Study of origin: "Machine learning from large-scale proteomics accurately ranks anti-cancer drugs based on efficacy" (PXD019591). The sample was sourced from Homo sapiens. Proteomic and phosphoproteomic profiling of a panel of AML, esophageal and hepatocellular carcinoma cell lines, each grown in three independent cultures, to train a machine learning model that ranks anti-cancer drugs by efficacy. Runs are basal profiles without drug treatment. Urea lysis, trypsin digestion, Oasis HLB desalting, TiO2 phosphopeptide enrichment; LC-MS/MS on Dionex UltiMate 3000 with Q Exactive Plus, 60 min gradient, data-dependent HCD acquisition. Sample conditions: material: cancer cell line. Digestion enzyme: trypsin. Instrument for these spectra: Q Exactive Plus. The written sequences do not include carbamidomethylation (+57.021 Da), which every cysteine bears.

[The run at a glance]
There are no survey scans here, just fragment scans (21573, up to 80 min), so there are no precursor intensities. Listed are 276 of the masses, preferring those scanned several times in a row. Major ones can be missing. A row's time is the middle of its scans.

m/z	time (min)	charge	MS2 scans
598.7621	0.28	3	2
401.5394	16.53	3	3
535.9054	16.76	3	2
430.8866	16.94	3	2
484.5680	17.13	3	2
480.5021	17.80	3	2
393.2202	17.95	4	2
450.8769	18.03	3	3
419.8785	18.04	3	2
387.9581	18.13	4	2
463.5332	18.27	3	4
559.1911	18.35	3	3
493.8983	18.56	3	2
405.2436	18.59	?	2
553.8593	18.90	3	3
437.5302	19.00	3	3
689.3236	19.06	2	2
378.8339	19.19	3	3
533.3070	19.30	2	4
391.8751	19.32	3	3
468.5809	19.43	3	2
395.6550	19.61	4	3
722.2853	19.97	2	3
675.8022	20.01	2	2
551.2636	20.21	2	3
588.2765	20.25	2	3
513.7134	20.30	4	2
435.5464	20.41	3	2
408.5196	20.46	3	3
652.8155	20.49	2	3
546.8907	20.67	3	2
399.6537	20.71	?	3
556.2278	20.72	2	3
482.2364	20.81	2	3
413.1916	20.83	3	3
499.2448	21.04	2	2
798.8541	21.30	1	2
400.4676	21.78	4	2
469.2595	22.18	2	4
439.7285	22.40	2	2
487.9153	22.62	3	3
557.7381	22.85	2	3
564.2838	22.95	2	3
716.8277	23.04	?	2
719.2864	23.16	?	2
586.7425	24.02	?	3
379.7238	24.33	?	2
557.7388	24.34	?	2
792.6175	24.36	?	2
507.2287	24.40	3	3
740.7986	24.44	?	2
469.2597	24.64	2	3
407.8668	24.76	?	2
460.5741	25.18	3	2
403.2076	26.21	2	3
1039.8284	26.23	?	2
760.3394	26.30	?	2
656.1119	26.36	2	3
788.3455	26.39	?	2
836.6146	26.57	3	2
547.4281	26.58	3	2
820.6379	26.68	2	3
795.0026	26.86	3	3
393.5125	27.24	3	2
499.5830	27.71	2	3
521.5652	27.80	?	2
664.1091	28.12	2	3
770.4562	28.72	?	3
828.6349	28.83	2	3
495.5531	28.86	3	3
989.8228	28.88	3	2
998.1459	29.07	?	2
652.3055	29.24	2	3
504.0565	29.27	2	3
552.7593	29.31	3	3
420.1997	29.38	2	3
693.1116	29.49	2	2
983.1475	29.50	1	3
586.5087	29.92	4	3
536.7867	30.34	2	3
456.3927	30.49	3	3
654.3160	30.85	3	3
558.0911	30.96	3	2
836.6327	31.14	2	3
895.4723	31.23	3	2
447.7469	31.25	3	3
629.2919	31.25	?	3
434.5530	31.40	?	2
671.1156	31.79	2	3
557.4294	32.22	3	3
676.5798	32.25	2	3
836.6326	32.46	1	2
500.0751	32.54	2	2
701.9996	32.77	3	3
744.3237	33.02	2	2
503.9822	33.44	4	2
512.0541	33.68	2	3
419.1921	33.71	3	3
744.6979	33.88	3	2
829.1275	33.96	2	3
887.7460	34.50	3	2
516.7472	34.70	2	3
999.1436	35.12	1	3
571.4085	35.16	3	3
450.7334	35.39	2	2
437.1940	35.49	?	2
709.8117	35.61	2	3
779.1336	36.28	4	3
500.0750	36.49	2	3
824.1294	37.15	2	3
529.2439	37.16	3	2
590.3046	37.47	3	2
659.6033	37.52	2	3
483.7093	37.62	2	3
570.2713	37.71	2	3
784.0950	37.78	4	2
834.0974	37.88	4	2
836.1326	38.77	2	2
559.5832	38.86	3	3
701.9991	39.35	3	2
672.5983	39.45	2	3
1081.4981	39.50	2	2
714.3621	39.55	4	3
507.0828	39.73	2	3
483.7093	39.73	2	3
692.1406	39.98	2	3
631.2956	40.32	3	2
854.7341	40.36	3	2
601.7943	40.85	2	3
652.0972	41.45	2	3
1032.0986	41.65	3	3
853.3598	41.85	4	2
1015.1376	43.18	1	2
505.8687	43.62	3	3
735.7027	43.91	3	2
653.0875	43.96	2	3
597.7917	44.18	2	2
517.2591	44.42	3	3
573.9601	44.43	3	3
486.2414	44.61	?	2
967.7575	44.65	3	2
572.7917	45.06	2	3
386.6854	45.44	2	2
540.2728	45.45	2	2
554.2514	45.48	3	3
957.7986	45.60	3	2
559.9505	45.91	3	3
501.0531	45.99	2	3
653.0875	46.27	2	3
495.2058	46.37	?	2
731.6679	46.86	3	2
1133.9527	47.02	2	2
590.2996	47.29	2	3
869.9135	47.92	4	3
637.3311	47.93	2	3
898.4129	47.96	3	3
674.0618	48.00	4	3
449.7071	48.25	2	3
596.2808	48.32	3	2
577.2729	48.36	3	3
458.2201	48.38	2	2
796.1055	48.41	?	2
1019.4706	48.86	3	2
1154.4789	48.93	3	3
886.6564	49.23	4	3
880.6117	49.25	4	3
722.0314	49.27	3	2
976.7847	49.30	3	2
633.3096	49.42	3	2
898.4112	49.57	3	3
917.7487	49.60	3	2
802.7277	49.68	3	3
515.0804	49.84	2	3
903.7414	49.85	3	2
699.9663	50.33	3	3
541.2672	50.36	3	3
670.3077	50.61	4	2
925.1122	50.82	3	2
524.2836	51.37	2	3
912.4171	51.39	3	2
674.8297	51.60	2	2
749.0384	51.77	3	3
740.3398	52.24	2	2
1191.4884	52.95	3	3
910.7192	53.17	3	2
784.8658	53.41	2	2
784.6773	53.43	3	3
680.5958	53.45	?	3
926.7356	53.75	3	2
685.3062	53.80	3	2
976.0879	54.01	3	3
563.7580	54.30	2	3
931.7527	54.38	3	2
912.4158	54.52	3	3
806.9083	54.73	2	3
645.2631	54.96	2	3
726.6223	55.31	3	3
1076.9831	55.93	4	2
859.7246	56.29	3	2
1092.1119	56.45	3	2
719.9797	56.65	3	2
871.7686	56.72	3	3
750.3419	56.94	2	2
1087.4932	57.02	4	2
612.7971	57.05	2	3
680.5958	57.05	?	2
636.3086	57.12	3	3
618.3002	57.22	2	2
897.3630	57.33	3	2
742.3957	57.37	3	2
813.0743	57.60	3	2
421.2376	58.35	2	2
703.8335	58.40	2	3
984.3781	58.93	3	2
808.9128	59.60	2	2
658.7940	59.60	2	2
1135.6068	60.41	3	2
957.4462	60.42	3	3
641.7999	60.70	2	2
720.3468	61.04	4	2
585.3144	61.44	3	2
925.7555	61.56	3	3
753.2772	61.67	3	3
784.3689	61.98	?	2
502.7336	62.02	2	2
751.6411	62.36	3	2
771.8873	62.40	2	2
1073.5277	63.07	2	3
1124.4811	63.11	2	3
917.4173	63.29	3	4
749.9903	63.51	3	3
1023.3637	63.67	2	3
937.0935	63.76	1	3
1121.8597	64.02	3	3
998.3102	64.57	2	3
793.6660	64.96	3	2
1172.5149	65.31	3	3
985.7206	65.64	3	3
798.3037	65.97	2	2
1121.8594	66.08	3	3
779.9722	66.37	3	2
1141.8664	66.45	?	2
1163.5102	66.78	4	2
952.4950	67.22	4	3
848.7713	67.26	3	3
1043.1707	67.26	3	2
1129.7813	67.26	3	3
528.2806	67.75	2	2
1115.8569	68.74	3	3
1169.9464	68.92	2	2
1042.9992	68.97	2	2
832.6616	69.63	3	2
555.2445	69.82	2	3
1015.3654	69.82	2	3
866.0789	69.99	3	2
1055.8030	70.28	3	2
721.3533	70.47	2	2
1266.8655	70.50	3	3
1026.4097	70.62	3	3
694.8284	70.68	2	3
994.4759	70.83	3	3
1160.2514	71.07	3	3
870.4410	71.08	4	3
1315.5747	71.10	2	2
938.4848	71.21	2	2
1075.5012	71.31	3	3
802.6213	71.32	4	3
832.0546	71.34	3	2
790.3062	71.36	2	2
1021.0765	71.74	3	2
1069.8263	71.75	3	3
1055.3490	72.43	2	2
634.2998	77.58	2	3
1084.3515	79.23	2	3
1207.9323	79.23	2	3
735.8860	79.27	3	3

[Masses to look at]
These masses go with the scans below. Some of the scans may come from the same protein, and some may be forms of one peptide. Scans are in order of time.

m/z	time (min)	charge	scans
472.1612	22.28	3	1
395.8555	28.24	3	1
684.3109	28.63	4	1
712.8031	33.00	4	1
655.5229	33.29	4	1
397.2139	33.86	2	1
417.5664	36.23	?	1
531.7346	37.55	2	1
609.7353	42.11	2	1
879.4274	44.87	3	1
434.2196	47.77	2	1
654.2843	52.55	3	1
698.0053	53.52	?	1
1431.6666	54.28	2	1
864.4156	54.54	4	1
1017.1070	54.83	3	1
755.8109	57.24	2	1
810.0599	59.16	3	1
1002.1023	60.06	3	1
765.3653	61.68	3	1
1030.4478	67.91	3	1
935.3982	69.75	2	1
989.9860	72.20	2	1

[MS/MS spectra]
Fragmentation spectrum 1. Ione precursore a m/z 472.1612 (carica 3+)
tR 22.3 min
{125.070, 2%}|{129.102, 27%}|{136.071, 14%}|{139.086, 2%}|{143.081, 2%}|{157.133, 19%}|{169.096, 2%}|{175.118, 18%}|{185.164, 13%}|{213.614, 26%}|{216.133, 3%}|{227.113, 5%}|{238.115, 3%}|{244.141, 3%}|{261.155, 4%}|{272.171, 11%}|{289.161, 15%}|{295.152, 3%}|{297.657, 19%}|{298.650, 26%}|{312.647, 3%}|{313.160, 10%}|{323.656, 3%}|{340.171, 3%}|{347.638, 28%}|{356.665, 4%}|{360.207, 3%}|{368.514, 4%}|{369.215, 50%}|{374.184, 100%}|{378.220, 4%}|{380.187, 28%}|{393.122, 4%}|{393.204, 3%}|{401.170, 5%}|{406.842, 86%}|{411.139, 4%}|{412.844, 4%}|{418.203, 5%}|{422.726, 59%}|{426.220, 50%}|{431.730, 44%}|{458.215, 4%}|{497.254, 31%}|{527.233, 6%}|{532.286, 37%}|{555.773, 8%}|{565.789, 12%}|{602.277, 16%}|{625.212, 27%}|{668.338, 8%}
Peak identities:
ion	m/z
y1	175.118
y3^2	213.614
b2-NH3	227.113
b2	244.141
y2	289.161
y5^2	297.657
b3-H3PO4	313.160
b3-H2O	393.122
b3	411.139
y3	426.220
y4	497.254
ID: SRS(+79.97)Y(+79.97)S(+79.97)PAHNR (probable)
From: Thyroid hormone receptor-associated protein 3 (THRAP3, Q9Y2W1)

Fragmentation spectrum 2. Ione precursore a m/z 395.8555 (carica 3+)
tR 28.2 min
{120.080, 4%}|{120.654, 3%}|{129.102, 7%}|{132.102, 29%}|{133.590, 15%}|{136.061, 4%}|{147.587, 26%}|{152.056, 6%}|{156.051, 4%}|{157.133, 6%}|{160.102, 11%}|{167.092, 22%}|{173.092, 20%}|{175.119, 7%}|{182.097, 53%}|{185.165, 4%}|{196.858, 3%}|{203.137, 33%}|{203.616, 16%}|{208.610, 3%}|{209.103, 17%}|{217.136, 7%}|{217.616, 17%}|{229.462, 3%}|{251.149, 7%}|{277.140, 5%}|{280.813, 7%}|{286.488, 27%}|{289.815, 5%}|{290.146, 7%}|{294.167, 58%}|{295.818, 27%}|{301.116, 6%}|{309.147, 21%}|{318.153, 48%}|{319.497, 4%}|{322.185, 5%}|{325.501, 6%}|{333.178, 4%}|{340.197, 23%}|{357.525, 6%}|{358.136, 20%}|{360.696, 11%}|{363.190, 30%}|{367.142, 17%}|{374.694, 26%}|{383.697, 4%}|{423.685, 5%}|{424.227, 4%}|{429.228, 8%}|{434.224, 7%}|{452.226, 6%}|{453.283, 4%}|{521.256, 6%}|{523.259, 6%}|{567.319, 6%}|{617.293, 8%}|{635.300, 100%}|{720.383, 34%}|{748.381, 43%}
Peak identities:
ion	m/z
y1	132.102
b2^2	147.587
b3-H3PO4^2	182.097
y2	203.137
int(HA)	209.103
b4-H3PO4^2	217.616
int(LH)	251.149
b2-NH3	277.140
b2	294.167
b5-H2O^2	301.116
b6-H3PO4^2	318.153
y3-H2O	322.185
y3	340.197
b6-H2O^2	358.136
b6^2	367.142
b7-H3PO4^2	374.694
b7^2	423.685
b4-H3PO4	434.224
int(SNLH)	452.226
y4	453.283
b5-H3PO4	521.256
y5	567.319
b6-H3PO4	635.300
b7-H3PO4	748.381
ID: RHS(+79.97)ASNLHAL (secure)
From: mRNA decay activator protein ZFP36L2 (ZFP36L2, P47974)

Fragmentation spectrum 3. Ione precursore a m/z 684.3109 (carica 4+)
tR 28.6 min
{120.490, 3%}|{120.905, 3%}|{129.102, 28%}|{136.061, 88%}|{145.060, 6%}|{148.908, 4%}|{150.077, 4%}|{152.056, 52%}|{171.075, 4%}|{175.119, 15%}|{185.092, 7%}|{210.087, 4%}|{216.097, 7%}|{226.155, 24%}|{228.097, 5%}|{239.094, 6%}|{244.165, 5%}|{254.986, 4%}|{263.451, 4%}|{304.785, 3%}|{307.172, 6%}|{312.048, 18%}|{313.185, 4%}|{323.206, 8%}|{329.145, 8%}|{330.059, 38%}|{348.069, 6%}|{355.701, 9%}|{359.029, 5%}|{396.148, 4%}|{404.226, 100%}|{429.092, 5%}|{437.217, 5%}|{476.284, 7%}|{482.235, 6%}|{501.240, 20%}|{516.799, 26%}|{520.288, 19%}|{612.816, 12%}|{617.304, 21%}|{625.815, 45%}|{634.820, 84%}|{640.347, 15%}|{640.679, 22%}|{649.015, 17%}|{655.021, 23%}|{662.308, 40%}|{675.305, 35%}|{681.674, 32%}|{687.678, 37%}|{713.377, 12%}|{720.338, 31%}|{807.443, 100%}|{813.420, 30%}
Peak identities:
ion	m/z
b2	145.060
y1	175.119
b3-H2O	228.097
y5^2	307.172
int(PPK)	323.206
b4-H2O	329.145
y6^2	355.701
y7^2	404.226
y4	476.284
y13^3	482.235
y9^2	516.799
y19^3	720.338
y7	807.443
ID: GSTTNDPPKQS(+79.97)PGSTS(+79.97)PKPPHTLSR (uncertain); else GSTTNDPPKQS(+79.97)PGS(+79.97)TSPKPPHTLSR (outside chance); else GSTTNDPPKQS(+79.97)PGST(+79.97)SPKPPHTLSR (outside chance); else GSTTNDPPKQSPGS(+79.97)TS(+79.97)PKPPHTLSR (outside chance)
From: Ribosomal RNA-processing protein 8 (RRP8, O43159), if the peptide is right

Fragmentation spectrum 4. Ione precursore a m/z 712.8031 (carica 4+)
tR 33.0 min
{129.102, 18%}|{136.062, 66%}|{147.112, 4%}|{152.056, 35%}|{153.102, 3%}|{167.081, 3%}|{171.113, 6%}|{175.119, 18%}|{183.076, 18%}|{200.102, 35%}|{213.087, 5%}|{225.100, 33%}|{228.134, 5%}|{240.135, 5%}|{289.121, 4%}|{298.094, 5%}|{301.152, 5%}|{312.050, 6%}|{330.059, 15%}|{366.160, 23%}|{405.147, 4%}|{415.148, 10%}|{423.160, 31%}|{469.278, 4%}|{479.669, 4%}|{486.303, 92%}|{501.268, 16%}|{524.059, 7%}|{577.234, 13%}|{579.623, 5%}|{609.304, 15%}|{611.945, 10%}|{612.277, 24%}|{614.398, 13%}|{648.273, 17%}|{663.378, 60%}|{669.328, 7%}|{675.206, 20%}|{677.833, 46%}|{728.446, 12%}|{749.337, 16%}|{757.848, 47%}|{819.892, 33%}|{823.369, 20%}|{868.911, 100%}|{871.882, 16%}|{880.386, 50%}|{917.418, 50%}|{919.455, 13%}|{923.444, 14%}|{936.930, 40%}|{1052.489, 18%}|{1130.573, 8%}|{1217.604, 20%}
Peak identities:
ion	m/z
y1	175.119
b2	225.100
int(LN)	228.134
b6-H3PO4^2	289.121
int(CH)	298.094
b8-H2O^2	415.148
b4-H3PO4	423.160
y4-NH3	469.278
b9-H2O^2	479.669
y4	486.303
b6-H3PO4	577.234
y10^2	609.304
y5	614.398
b7-H3PO4	648.273
y11-NH3^2	669.328
b6	675.206
y11^2	677.833
y6	728.446
y12-NH3^2	749.337
y12^2	757.848
y13^2	823.369
y14-NH3^2	871.882
y14^2	880.386
y15^2	936.930
y9	1130.573
y10	1217.604
ID: HSES(+79.97)PGATELNMCHSNCQNKPTLR (probable); else HS(+79.97)ESPGATELNMCHSNCQNKPTLR (outside chance)
From: Mis18-binding protein 1 (MIS18BP1, Q6P0N0)

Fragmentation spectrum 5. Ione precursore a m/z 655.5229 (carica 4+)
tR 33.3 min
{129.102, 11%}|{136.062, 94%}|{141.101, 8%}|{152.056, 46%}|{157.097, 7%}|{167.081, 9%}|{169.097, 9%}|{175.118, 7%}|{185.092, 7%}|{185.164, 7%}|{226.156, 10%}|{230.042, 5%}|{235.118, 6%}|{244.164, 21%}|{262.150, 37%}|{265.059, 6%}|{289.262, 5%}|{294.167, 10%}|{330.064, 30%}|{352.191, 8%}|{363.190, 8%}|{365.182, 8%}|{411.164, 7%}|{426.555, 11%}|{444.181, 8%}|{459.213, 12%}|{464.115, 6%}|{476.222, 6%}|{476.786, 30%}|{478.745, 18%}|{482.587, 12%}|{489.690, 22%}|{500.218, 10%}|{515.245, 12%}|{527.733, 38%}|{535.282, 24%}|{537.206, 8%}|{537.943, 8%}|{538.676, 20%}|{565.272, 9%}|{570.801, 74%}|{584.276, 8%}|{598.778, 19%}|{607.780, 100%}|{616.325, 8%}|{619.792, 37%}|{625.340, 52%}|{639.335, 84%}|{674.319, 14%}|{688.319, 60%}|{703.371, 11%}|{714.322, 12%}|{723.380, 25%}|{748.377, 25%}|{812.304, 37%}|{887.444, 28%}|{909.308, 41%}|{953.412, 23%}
Peak identities:
ion	m/z
y1-H2O	129.102
int(PA-CO)	141.101
y3-H3PO4^2	157.097
int(PA)	169.097
y2-H2O	226.156
int(HP)	235.118
y2	244.164
int(PS(+79.97))	265.059
b2	294.167
b3-H3PO4	363.190
y3	411.164
b12^3	459.213
b9-H3PO4^2	478.745
y9-H3PO4^2	489.690
b14^3	515.245
b9^2	527.733
b10-H3PO4^2	535.282
y9^2	538.676
b11-H3PO4^2	570.801
b10^2	584.276
b11^2	619.792
b12-H3PO4^2	639.335
b12^2	688.319
y7-H3PO4	714.322
b14-H3PO4^2	723.380
b7-H3PO4	748.377
y7	812.304
ID: RHS(+79.97)ASNLHALAHPAPS(+79.97)PGSCS(+79.97)PK (uncertain); else RHSAS(+79.97)NLHALAHPAPS(+79.97)PGSCS(+79.97)PK (outside chance)
From: mRNA decay activator protein ZFP36L2 (ZFP36L2, P47974)

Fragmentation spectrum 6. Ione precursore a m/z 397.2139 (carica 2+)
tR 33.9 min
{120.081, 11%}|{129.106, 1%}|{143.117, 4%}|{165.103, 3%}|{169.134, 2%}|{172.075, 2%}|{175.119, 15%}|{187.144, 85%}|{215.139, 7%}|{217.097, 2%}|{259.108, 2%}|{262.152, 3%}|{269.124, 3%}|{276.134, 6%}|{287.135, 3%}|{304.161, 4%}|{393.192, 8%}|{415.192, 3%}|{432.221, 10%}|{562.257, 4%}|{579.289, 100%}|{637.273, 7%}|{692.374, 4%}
Peak identities: nothing assigned
ID: no reliable match

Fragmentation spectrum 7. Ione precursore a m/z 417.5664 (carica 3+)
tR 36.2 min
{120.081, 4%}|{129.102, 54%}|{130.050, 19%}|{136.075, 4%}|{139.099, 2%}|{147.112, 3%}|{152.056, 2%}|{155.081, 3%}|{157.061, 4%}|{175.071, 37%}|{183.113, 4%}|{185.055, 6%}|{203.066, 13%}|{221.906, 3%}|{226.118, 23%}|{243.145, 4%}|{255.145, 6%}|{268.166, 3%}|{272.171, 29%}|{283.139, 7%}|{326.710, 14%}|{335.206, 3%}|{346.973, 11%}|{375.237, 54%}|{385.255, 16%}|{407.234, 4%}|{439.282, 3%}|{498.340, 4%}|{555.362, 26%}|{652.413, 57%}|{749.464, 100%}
Peak identities:
ion	m/z
int(PG)	155.081
a2	175.071
b2-H2O	185.055
b2	203.066
int(NK)	243.145
y2-NH3	255.145
int(PGL)	268.166
y2	272.171
y6^2	326.710
y7^2	375.237
y3	385.255
y8^2	439.282
y4	498.340
y5	555.362
y6	652.413
y7	749.464
ID: DSGNKPPGLLPR (secure)
From: Glutathione S-transferase kappa 1 (GSTK1, Q9Y2Q3)

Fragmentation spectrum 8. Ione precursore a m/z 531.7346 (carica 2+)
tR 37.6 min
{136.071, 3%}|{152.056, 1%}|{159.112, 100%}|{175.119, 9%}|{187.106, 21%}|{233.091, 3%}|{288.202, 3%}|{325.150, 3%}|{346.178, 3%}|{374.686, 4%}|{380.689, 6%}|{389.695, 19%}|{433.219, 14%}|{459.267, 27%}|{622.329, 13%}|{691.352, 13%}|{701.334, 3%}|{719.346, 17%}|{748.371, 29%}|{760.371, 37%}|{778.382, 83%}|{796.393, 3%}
Peak identities:
ion	m/z
a2	159.112
y1	175.119
b2	187.106
y2	288.202
y6-H3PO4^2	346.178
y7-H3PO4^2	389.695
y4	459.267
y5	622.329
y6-H3PO4	691.352
y7-H3PO4	778.382
ID: SVSS(+79.97)YGNIR (secure)
From: Regulatory-associated protein of mTOR (RPTOR, Q8N122)

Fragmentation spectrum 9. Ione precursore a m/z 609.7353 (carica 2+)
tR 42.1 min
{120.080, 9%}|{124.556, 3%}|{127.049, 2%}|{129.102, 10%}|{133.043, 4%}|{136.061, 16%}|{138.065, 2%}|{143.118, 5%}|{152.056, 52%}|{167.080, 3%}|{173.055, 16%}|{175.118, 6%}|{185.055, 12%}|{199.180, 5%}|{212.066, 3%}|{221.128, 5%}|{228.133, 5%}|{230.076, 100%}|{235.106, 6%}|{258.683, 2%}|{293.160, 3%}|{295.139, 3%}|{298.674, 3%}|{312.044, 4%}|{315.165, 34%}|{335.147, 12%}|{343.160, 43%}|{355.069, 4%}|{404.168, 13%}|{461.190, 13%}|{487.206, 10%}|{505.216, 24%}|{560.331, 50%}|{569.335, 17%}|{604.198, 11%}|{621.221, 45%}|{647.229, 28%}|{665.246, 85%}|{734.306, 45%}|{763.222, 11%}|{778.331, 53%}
Peak identities:
ion	m/z
immonium C(cam)	133.043
b2	173.055
y1	175.118
b3-H2O	212.066
int(GGL)	228.133
b3	230.076
a4	315.165
y2	335.147
b4	343.160
y3-H3PO4	404.168
y4-H3PO4	505.216
y5-H3PO4	665.246
y5	763.222
y6-H3PO4	778.331
ID: DGGLICTS(+79.97)CR (probable); else DGGLICT(+79.97)SCR (outside chance)
From: Coronin-1A (CORO1A, P31146)

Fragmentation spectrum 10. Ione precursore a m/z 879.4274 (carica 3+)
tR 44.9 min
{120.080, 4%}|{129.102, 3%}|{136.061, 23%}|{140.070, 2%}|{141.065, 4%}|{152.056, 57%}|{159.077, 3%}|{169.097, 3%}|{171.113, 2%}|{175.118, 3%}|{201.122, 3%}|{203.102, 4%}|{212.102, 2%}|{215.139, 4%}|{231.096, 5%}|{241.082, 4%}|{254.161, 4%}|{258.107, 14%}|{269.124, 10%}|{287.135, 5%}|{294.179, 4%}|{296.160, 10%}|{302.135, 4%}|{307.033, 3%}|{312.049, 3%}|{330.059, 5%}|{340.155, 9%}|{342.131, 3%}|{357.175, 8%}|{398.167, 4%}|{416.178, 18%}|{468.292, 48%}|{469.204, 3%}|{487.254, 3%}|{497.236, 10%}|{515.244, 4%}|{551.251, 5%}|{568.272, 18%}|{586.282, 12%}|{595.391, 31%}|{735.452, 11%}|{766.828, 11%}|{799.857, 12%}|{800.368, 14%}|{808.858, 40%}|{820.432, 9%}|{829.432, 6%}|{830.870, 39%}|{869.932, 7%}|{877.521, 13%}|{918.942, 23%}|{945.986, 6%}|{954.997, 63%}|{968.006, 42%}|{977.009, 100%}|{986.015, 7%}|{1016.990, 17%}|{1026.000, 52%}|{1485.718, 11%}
Peak identities:
ion	m/z
b2-H2O	141.065
b2	159.077
y2	215.139
b3-H2O	269.124
b3	287.135
int(PPT)	296.160
int(QEV)	357.175
b4-H2O	398.167
b4	416.178
y4	468.292
a5	487.254
b5-H2O	497.236
b5	515.244
b6-H2O	568.272
b6	586.282
y16-H3PO4^2	829.432
y19-H3PO4^2	977.009
y19-H2O^2	1016.990
y19^2	1026.000
ID: GTQEVAPPTPLTPTSHTANTS(+79.97)PRPV (favoured); else GTQEVAPPTPLTPTSHTANT(+79.97)SPRPV (outside chance)
From: Casein kinase I isoform delta (CSNK1D, P48730)

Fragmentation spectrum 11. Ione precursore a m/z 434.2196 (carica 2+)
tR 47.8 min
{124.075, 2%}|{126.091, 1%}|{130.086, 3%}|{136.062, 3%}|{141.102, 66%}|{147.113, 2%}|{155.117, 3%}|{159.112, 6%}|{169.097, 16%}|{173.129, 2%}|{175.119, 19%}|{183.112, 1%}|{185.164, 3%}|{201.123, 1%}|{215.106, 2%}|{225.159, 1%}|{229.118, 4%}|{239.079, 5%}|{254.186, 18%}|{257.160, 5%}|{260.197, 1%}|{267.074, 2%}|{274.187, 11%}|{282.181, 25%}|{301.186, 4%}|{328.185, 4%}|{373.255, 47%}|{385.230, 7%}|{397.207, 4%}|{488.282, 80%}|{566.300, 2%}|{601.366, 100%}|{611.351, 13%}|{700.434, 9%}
Peak identities:
ion	m/z
y1-NH3	130.086
y1	147.113
b2-H3PO4	169.097
a2	239.079
y2	260.197
b2	267.074
b3-H3PO4	282.181
y5^2	301.186
parent-H3PO4^2	385.230
y4	488.282
y5	601.366
y6	700.434
ID: S(+79.97)VLNNLK (favoured); else S(+79.97)VLEAIR (outside chance)
From: General transcription factor IIE subunit 1 (GTF2E1, P29083), if the peptide is right

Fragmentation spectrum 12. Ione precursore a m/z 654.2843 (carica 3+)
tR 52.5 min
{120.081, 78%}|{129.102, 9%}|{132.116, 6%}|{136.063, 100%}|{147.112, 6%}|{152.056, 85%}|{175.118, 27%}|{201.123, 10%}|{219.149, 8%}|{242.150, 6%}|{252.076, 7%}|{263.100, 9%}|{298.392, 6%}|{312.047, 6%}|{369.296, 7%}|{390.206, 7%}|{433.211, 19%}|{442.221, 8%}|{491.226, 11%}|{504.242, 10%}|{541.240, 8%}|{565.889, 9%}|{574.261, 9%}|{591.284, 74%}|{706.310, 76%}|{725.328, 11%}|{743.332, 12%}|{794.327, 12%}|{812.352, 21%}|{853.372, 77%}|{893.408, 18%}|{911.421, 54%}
Peak identities:
ion	m/z
immonium F	120.081
y1	175.118
int(FD)	263.100
y3	390.206
b4-H2O	491.226
y4	504.242
y5-NH3	574.261
y5	591.284
y6	706.310
b6-H2O	725.328
b6	743.332
b7-H3PO4	812.352
y7	853.372
b8-H3PO4	911.421
ID: EELHYAS(+79.97)VVFDSNTNR (secure)
From: CMRF35-like molecule 8 (CD300A, Q9UGN4)

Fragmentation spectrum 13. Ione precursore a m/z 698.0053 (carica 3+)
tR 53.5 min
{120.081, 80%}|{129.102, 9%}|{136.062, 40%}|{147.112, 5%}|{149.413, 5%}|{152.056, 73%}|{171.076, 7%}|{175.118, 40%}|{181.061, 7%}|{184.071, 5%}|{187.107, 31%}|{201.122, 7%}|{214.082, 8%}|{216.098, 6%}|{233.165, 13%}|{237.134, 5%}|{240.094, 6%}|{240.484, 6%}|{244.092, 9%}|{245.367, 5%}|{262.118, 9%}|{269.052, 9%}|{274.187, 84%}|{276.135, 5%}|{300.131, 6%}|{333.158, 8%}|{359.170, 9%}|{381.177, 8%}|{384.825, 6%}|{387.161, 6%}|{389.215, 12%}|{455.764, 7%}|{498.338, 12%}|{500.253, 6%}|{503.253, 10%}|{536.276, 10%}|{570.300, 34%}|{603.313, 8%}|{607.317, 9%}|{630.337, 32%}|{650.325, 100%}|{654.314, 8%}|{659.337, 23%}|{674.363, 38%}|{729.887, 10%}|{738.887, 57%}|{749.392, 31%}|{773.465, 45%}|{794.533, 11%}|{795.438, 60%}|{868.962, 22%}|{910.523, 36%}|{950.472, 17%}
Peak identities:
ion	m/z
immonium F	120.081
b2-H3PO4	171.076
y1	175.118
b2	269.052
int(FQ)	276.135
y7^2	455.764
y4	498.338
y10-NH3^2	630.337
y11^2	674.363
y12-H2O^2	729.887
y12^2	738.887
y6	773.465
y14^2	868.962
y7	910.523
ID: S(+79.97)TSFLEAQTHHFQPLLR (favoured); else ST(+79.97)SFLEAQTHHFQPLLR (outside chance); else STS(+79.97)FLEAQTHHFQPLLR (outside chance)
From: Isoform 4 of Serine/threonine-protein kinase WNK1 (WNK1, Q9H4A3-5) (or a close relative)

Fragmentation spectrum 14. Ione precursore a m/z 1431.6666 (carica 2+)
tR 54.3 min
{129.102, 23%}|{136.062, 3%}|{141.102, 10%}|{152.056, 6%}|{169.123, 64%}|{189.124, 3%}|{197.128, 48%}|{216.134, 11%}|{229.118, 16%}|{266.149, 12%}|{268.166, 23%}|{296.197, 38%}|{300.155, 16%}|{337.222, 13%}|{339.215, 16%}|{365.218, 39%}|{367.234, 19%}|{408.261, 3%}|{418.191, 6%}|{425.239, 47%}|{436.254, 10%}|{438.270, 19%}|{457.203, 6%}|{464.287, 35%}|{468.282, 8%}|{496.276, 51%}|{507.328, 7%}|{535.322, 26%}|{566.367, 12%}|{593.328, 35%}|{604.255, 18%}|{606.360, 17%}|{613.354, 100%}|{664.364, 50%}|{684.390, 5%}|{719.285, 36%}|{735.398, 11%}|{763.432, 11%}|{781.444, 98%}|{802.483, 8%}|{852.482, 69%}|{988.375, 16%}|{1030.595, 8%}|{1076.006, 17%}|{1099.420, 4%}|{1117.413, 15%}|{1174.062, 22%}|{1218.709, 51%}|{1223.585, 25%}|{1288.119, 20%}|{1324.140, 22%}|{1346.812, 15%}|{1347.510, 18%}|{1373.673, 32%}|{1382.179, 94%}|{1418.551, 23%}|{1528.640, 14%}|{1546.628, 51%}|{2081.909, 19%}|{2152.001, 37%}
Peak identities:
ion	m/z
b3	268.166
a4	337.222
b4	365.218
a5	408.261
b5	436.254
a6	507.328
b6	535.322
b7	664.364
ID: LPGPAVEGPSATGPEIIRSPQDDASS(+79.97)PH (outside chance); else LPGPAVEGPSATGPEIIRS(+79.97)PQDDASSPH (outside chance); else LPGPAVEGPSATGPEIIRSPQDDAS(+79.97)SPH (outside chance)
From: Retrotransposon-derived protein PEG10 (PEG10, Q86TG7), if the peptide is right

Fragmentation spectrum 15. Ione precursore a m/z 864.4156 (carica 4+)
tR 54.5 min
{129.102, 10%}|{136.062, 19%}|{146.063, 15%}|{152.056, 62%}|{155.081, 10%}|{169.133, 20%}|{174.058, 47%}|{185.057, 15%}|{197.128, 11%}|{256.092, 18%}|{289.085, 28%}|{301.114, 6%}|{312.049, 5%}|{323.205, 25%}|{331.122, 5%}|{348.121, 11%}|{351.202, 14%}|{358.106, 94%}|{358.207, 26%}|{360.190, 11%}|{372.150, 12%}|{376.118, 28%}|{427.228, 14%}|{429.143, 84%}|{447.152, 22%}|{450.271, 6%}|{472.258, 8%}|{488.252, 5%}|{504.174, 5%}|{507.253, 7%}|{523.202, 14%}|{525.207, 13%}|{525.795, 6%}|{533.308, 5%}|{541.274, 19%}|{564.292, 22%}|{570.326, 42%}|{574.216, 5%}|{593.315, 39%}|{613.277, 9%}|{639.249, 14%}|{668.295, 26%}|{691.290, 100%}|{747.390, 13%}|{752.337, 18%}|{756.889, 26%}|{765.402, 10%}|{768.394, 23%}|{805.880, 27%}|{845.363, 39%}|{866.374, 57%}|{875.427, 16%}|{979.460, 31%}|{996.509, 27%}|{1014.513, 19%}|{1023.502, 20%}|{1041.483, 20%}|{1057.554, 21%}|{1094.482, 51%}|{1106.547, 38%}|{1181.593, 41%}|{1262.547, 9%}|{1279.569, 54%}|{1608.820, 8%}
Peak identities:
ion	m/z
y1-H2O	129.102
int(PGPV)	351.202
y4-H3PO4	360.190
int(PGPVV)	450.271
b11-H3PO4^2	472.258
b5	523.202
y12-H3PO4^2	564.292
y6-H3PO4	570.326
b7-H3PO4	593.315
y12^2	613.277
y6	668.295
b7	691.290
b9-H3PO4	747.390
b9	845.363
b21-H2O^2	1014.513
b21^2	1023.502
b11	1041.483
b23-H2O^2	1106.547
y17-H3PO4	1608.820
ID: RAS(+79.97)AGPAPGPVVTAEGLHPSLPSPTGNSTPLGSS(+79.97)K (uncertain); else RAS(+79.97)AGPAPGPVVTAEGLHPSLPSPTGNSTPLGS(+79.97)SK (outside chance)
From: TBC1 domain family member 10B (TBC1D10B, Q4KMP7)

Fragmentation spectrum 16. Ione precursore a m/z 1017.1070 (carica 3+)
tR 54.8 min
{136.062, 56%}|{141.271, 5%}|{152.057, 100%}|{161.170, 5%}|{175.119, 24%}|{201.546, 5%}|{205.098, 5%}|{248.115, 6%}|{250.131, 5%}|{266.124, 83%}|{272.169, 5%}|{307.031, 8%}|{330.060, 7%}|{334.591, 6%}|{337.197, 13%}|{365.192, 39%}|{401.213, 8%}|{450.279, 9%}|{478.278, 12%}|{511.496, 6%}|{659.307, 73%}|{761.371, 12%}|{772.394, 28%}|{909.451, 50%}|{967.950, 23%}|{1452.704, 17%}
Peak identities:
ion	m/z
y1	175.119
b3-H2O	248.115
b3	266.124
a4	337.197
b4	365.192
y3	401.213
a5	450.279
b5	478.278
y6	659.307
y14-H3PO4^2	761.371
y7	772.394
y8	909.451
y13	1452.704
ID: AGHVLSSSAGNS(+79.97)APNS(+79.97)PMAMLHIGSNPER (outside chance); else AGHVLSSS(+79.97)AGNSAPNS(+79.97)PMAMLHIGSNPER (outside chance); else AGHVLSS(+79.97)SAGNSAPNS(+79.97)PMAMLHIGSNPER (outside chance); else AGHVLS(+79.97)SSAGNSAPNS(+79.97)PMAMLHIGSNPER (outside chance)
From: Transcription factor EB (TFEB, P19484)

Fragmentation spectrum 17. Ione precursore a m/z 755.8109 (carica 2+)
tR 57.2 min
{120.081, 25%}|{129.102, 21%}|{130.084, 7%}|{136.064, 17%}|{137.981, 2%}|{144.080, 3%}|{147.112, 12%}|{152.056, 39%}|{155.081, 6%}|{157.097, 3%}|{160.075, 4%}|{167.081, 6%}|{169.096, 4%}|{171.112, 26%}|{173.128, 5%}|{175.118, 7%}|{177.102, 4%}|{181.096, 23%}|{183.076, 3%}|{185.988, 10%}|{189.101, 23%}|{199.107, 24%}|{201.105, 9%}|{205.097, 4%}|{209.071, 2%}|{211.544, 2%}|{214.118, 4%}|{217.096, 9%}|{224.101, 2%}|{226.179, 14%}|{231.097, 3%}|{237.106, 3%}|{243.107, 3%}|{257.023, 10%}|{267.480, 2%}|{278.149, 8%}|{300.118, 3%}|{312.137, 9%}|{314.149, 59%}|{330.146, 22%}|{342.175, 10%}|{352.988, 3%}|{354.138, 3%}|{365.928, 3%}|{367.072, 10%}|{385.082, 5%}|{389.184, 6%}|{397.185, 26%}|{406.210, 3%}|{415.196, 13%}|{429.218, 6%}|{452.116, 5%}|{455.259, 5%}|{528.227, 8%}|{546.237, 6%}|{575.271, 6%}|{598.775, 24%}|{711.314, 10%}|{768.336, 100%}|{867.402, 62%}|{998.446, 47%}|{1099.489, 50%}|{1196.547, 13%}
Peak identities:
ion	m/z
immonium F	120.081
y1-H2O	129.102
y1-NH3	130.084
y1	147.112
int(VG)	157.097
int(PT-CO)	171.112
int(PT-H2O)	181.096
int(PT)	199.107
b2-H3PO4	217.096
y2	278.149
int(PTM-H2O)	312.137
b3-H3PO4	314.149
int(PTM)	330.146
y3-NH3	389.184
y3	406.210
b4-H3PO4	415.196
int(PTMV)	429.218
b5-H3PO4	546.237
y11^2	598.775
y6	711.314
y7	768.336
y8	867.402
y9	998.446
y10	1099.489
y11	1196.547
ID: S(+79.97)FPTMVGSSMQMK (secure)
From: Trafficking kinesin-binding protein 1 (TRAK1, Q9UPV9)

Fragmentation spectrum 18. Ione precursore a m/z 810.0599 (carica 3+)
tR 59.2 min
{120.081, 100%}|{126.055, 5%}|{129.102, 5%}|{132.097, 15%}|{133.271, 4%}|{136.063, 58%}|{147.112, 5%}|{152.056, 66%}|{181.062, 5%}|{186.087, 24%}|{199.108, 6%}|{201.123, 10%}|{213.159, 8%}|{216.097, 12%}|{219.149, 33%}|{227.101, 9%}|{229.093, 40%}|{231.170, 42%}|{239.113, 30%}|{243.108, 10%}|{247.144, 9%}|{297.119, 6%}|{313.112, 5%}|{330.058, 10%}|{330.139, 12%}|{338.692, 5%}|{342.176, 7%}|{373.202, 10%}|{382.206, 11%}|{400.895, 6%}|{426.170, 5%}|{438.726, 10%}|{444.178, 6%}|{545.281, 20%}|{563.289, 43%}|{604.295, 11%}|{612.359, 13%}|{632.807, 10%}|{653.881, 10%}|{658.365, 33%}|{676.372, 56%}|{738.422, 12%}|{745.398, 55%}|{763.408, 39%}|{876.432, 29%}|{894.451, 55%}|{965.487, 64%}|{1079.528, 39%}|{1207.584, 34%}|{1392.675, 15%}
Peak identities:
ion	m/z
immonium F	120.081
int(AN)	186.087
int(LS)	201.123
y2-H2O	213.159
int(NT)	216.097
int(FV-CO)	219.149
int(NN)	229.093
y2	231.170
b2	239.113
int(NQ)	243.108
int(FV)	247.144
int(NTN)	330.139
b7^2	338.692
b8-H2O^2	373.202
b8^2	382.206
b9-H2O^2	438.726
b6-H2O	545.281
b6	563.289
b12^2	604.295
b13^2	632.807
b7-H2O	658.365
b7	676.372
b8-H2O	745.398
b8	763.408
b9-H2O	876.432
b9	894.451
b10	965.487
b11	1079.528
b12	1207.584
b14	1392.675
ID: HTGPGLLSMANQGQNTNNSQFVI (secure)
From: E3 SUMO-protein ligase RanBP2 (RANBP2, P49792)

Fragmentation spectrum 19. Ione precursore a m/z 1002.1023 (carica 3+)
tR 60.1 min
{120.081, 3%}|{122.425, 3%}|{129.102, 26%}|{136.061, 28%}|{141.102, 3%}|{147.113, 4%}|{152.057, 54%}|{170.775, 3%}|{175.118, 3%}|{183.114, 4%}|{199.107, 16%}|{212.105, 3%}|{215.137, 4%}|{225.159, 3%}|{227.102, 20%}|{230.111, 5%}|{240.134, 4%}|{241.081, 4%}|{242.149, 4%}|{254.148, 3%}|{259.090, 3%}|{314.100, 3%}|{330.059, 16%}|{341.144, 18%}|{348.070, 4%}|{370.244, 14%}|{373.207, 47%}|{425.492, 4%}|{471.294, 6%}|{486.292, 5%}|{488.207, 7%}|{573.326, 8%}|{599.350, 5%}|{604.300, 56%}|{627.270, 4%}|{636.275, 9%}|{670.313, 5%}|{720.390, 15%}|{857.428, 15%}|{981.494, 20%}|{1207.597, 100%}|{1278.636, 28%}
Peak identities:
ion	m/z
b2-H2O^2	120.081
y1-H2O	129.102
y1	147.113
int(PE-CO)	199.107
int(TQ-H2O)	212.105
int(IT)	215.137
int(PE)	227.102
int(TQ)	230.111
b2-NH3	240.134
int(EE-H2O)	241.081
int(QI)	242.149
int(EE)	259.090
int(PEN)	341.144
b3	370.244
y3	373.207
b4	471.294
y4	486.292
y5	573.326
b5	599.350
y10^2	604.300
b11-H3PO4^2	636.275
y6	720.390
b7	857.428
y8	981.494
y10	1207.597
y11	1278.636
ID: KQITQEEDDS(+79.97)DEEVAPENFFSLPEK (secure)
From: Proline-rich protein PRCC (PRCC, Q92733)

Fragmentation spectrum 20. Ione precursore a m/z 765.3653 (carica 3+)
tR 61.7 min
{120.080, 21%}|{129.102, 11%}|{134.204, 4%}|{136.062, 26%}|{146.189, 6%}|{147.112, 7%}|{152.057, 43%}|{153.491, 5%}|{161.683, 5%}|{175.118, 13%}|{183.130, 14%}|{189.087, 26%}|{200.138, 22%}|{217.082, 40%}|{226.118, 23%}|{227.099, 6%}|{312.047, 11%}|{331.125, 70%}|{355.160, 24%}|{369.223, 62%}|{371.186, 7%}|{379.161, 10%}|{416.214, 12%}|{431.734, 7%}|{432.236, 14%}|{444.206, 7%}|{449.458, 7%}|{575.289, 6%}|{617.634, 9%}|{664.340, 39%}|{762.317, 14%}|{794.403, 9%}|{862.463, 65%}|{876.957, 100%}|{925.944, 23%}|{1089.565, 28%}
Peak identities:
ion	m/z
y1	175.118
a2	189.087
b2	217.082
int(PQ)	226.118
b3	331.125
int(PQE)	355.160
y3	369.223
a4	416.214
b4	444.206
y6-H3PO4	664.340
y6	762.317
y16-H3PO4^2	876.957
y16^2	925.944
ID: SENIPQELLSNLGHPES(+79.97)PPR (probable)
From: S-phase kinase-associated protein 2 (SKP2, Q13309)

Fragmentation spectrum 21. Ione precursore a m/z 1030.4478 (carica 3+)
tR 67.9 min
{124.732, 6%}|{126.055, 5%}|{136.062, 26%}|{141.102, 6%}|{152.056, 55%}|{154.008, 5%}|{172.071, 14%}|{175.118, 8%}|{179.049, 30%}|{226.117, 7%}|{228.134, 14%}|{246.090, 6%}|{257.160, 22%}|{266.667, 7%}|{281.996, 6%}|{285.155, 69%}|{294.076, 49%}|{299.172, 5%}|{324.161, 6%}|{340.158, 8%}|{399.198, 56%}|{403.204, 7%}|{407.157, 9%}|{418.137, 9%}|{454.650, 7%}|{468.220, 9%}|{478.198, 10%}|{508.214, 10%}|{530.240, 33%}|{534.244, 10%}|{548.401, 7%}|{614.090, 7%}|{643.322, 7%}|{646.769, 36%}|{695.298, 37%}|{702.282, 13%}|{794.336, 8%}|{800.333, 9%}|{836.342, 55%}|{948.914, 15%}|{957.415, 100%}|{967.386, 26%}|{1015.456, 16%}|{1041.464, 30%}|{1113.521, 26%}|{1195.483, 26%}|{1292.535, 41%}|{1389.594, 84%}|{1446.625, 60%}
Peak identities: nothing assigned
ID: no confident match

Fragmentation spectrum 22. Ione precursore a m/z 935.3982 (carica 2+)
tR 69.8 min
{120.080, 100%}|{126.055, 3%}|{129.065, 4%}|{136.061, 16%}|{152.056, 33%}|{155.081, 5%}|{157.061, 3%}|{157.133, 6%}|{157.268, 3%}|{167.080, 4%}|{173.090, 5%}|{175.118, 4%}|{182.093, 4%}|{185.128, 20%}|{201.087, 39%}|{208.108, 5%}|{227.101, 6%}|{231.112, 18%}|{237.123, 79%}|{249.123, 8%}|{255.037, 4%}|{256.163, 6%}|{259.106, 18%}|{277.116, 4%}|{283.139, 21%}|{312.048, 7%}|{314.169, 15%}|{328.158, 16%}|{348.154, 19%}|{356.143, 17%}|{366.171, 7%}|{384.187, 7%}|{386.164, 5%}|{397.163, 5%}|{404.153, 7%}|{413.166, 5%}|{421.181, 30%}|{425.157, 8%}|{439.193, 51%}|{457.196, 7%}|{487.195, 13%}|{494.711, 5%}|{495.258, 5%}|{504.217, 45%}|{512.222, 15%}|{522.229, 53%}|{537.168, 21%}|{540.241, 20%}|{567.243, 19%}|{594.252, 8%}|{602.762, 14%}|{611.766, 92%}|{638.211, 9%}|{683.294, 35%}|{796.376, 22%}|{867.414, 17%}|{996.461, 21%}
Peak identities:
ion	m/z
immonium F	120.080
b2-H3PO4	157.061
y2	237.123
b2	255.037
int(ALA)	256.163
int(PGQ)	283.139
int(LAE)	314.169
int(GAQA)	328.158
y3-H2O	348.154
int(PEE)	356.143
int(PGQT)	384.187
int(EGAQ)	386.164
int(PEEG)	413.166
b5-H3PO4	439.193
b5	537.168
b6-H3PO4	540.241
b6	638.211
ID: SS(+79.97)PGQTPEEGAQALAEFA (uncertain); else S(+79.97)SPGQTPEEGAQALAEFA (outside chance)
From: Tubulin--tyrosine ligase-like protein 12 (TTLL12, Q14166)

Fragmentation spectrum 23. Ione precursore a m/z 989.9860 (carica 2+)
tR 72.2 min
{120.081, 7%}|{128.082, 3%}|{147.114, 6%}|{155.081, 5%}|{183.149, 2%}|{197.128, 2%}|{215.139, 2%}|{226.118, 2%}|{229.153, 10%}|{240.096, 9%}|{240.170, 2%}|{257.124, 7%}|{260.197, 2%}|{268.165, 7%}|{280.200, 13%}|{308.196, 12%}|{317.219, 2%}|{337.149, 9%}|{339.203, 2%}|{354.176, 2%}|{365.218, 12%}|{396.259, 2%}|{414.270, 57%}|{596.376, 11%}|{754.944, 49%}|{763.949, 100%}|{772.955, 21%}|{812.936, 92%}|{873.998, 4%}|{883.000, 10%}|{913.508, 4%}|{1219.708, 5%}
Peak identities:
ion	m/z
y1	147.114
int(GP)	155.081
int(QP)	226.118
b2-NH3	240.096
b2	257.124
y2	260.197
int(PLG)	268.165
int(PPL)	308.196
y3	317.219
b3-NH3	337.149
b3	354.176
int(PPLG)	365.218
y4-H2O	396.259
y4	414.270
y6-H3PO4	596.376
y16-H3PO4^2	812.936
ID: QQPPLGPSSS(+79.97)LLS(+79.97)LPGLK (outside chance); else QQPPLGPSS(+79.97)SLLS(+79.97)LPGLK (outside chance); else QQPPLGPS(+79.97)SSLLS(+79.97)LPGLK (outside chance)
From: TBC1 domain family member 10B (TBC1D10B, Q4KMP7)

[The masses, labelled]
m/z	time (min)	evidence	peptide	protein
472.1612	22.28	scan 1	SRS(+79.97)Y(+79.97)S(+79.97)PAHNR	THRAP3
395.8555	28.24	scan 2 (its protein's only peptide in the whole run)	RHS(+79.97)ASNLHAL	ZFP36L2 (rests on one peptide)
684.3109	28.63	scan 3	GSTTNDPPKQS(+79.97)PGSTS(+79.97)PKPPHTLSR (only a guess)	RRP8, if the peptide is right
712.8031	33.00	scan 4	HSES(+79.97)PGATELNMCHSNCQNKPTLR (site uncertain)	MIS18BP1
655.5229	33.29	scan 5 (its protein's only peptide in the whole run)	RHS(+79.97)ASNLHALAHPAPS(+79.97)PGSCS(+79.97)PK (site uncertain)	ZFP36L2 (rests on one peptide)
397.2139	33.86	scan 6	unknown	-
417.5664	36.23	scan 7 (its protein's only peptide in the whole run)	DSGNKPPGLLPR	GSTK1 (rests on one peptide)
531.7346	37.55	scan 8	SVSS(+79.97)YGNIR	RPTOR
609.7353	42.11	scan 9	DGGLICTS(+79.97)CR (site uncertain)	CORO1A
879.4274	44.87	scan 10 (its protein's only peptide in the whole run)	GTQEVAPPTPLTPTSHTANTS(+79.97)PRPV (site uncertain)	CSNK1D (rests on one peptide)
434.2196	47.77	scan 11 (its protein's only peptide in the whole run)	S(+79.97)VLNNLK (uncertain)	GTF2E1, if the peptide is right (rests on one peptide)
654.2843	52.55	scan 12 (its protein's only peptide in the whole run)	EELHYAS(+79.97)VVFDSNTNR	CD300A (rests on one peptide)
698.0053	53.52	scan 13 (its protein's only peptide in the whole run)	S(+79.97)TSFLEAQTHHFQPLLR (site uncertain)	WNK1 (or a close relative) (rests on one peptide)
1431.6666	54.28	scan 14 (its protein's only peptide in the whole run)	LPGPAVEGPSATGPEIIRSPQDDASS(+79.97)PH (only a guess)	PEG10, if the peptide is right (rests on one peptide)
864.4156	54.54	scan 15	RAS(+79.97)AGPAPGPVVTAEGLHPSLPSPTGNSTPLGSS(+79.97)K (site uncertain)	TBC1D10B
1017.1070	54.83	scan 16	AGHVLSSSAGNS(+79.97)APNS(+79.97)PMAMLHIGSNPER (site uncertain)	TFEB
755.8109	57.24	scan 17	S(+79.97)FPTMVGSSMQMK	TRAK1
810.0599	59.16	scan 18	HTGPGLLSMANQGQNTNNSQFVI	RANBP2
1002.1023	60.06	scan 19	KQITQEEDDS(+79.97)DEEVAPENFFSLPEK	PRCC
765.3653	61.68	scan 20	SENIPQELLSNLGHPES(+79.97)PPR	SKP2
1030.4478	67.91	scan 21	unknown	-
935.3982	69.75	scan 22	SS(+79.97)PGQTPEEGAQALAEFA (site uncertain)	TTLL12
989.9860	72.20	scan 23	QQPPLGPSSS(+79.97)LLS(+79.97)LPGLK (site uncertain)	TBC1D10B

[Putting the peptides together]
- Scans 2 and 5: 2 peptides of mRNA decay activator protein ZFP36L2 (ZFP36L2, P47974). These scans cover residues 55-77 of its 494 residues.
- Scans 15 and 23: 2 peptides of TBC1 domain family member 10B (TBC1D10B, Q4KMP7). These scans cover residues 649-666 and 685-719 of its 808 residues.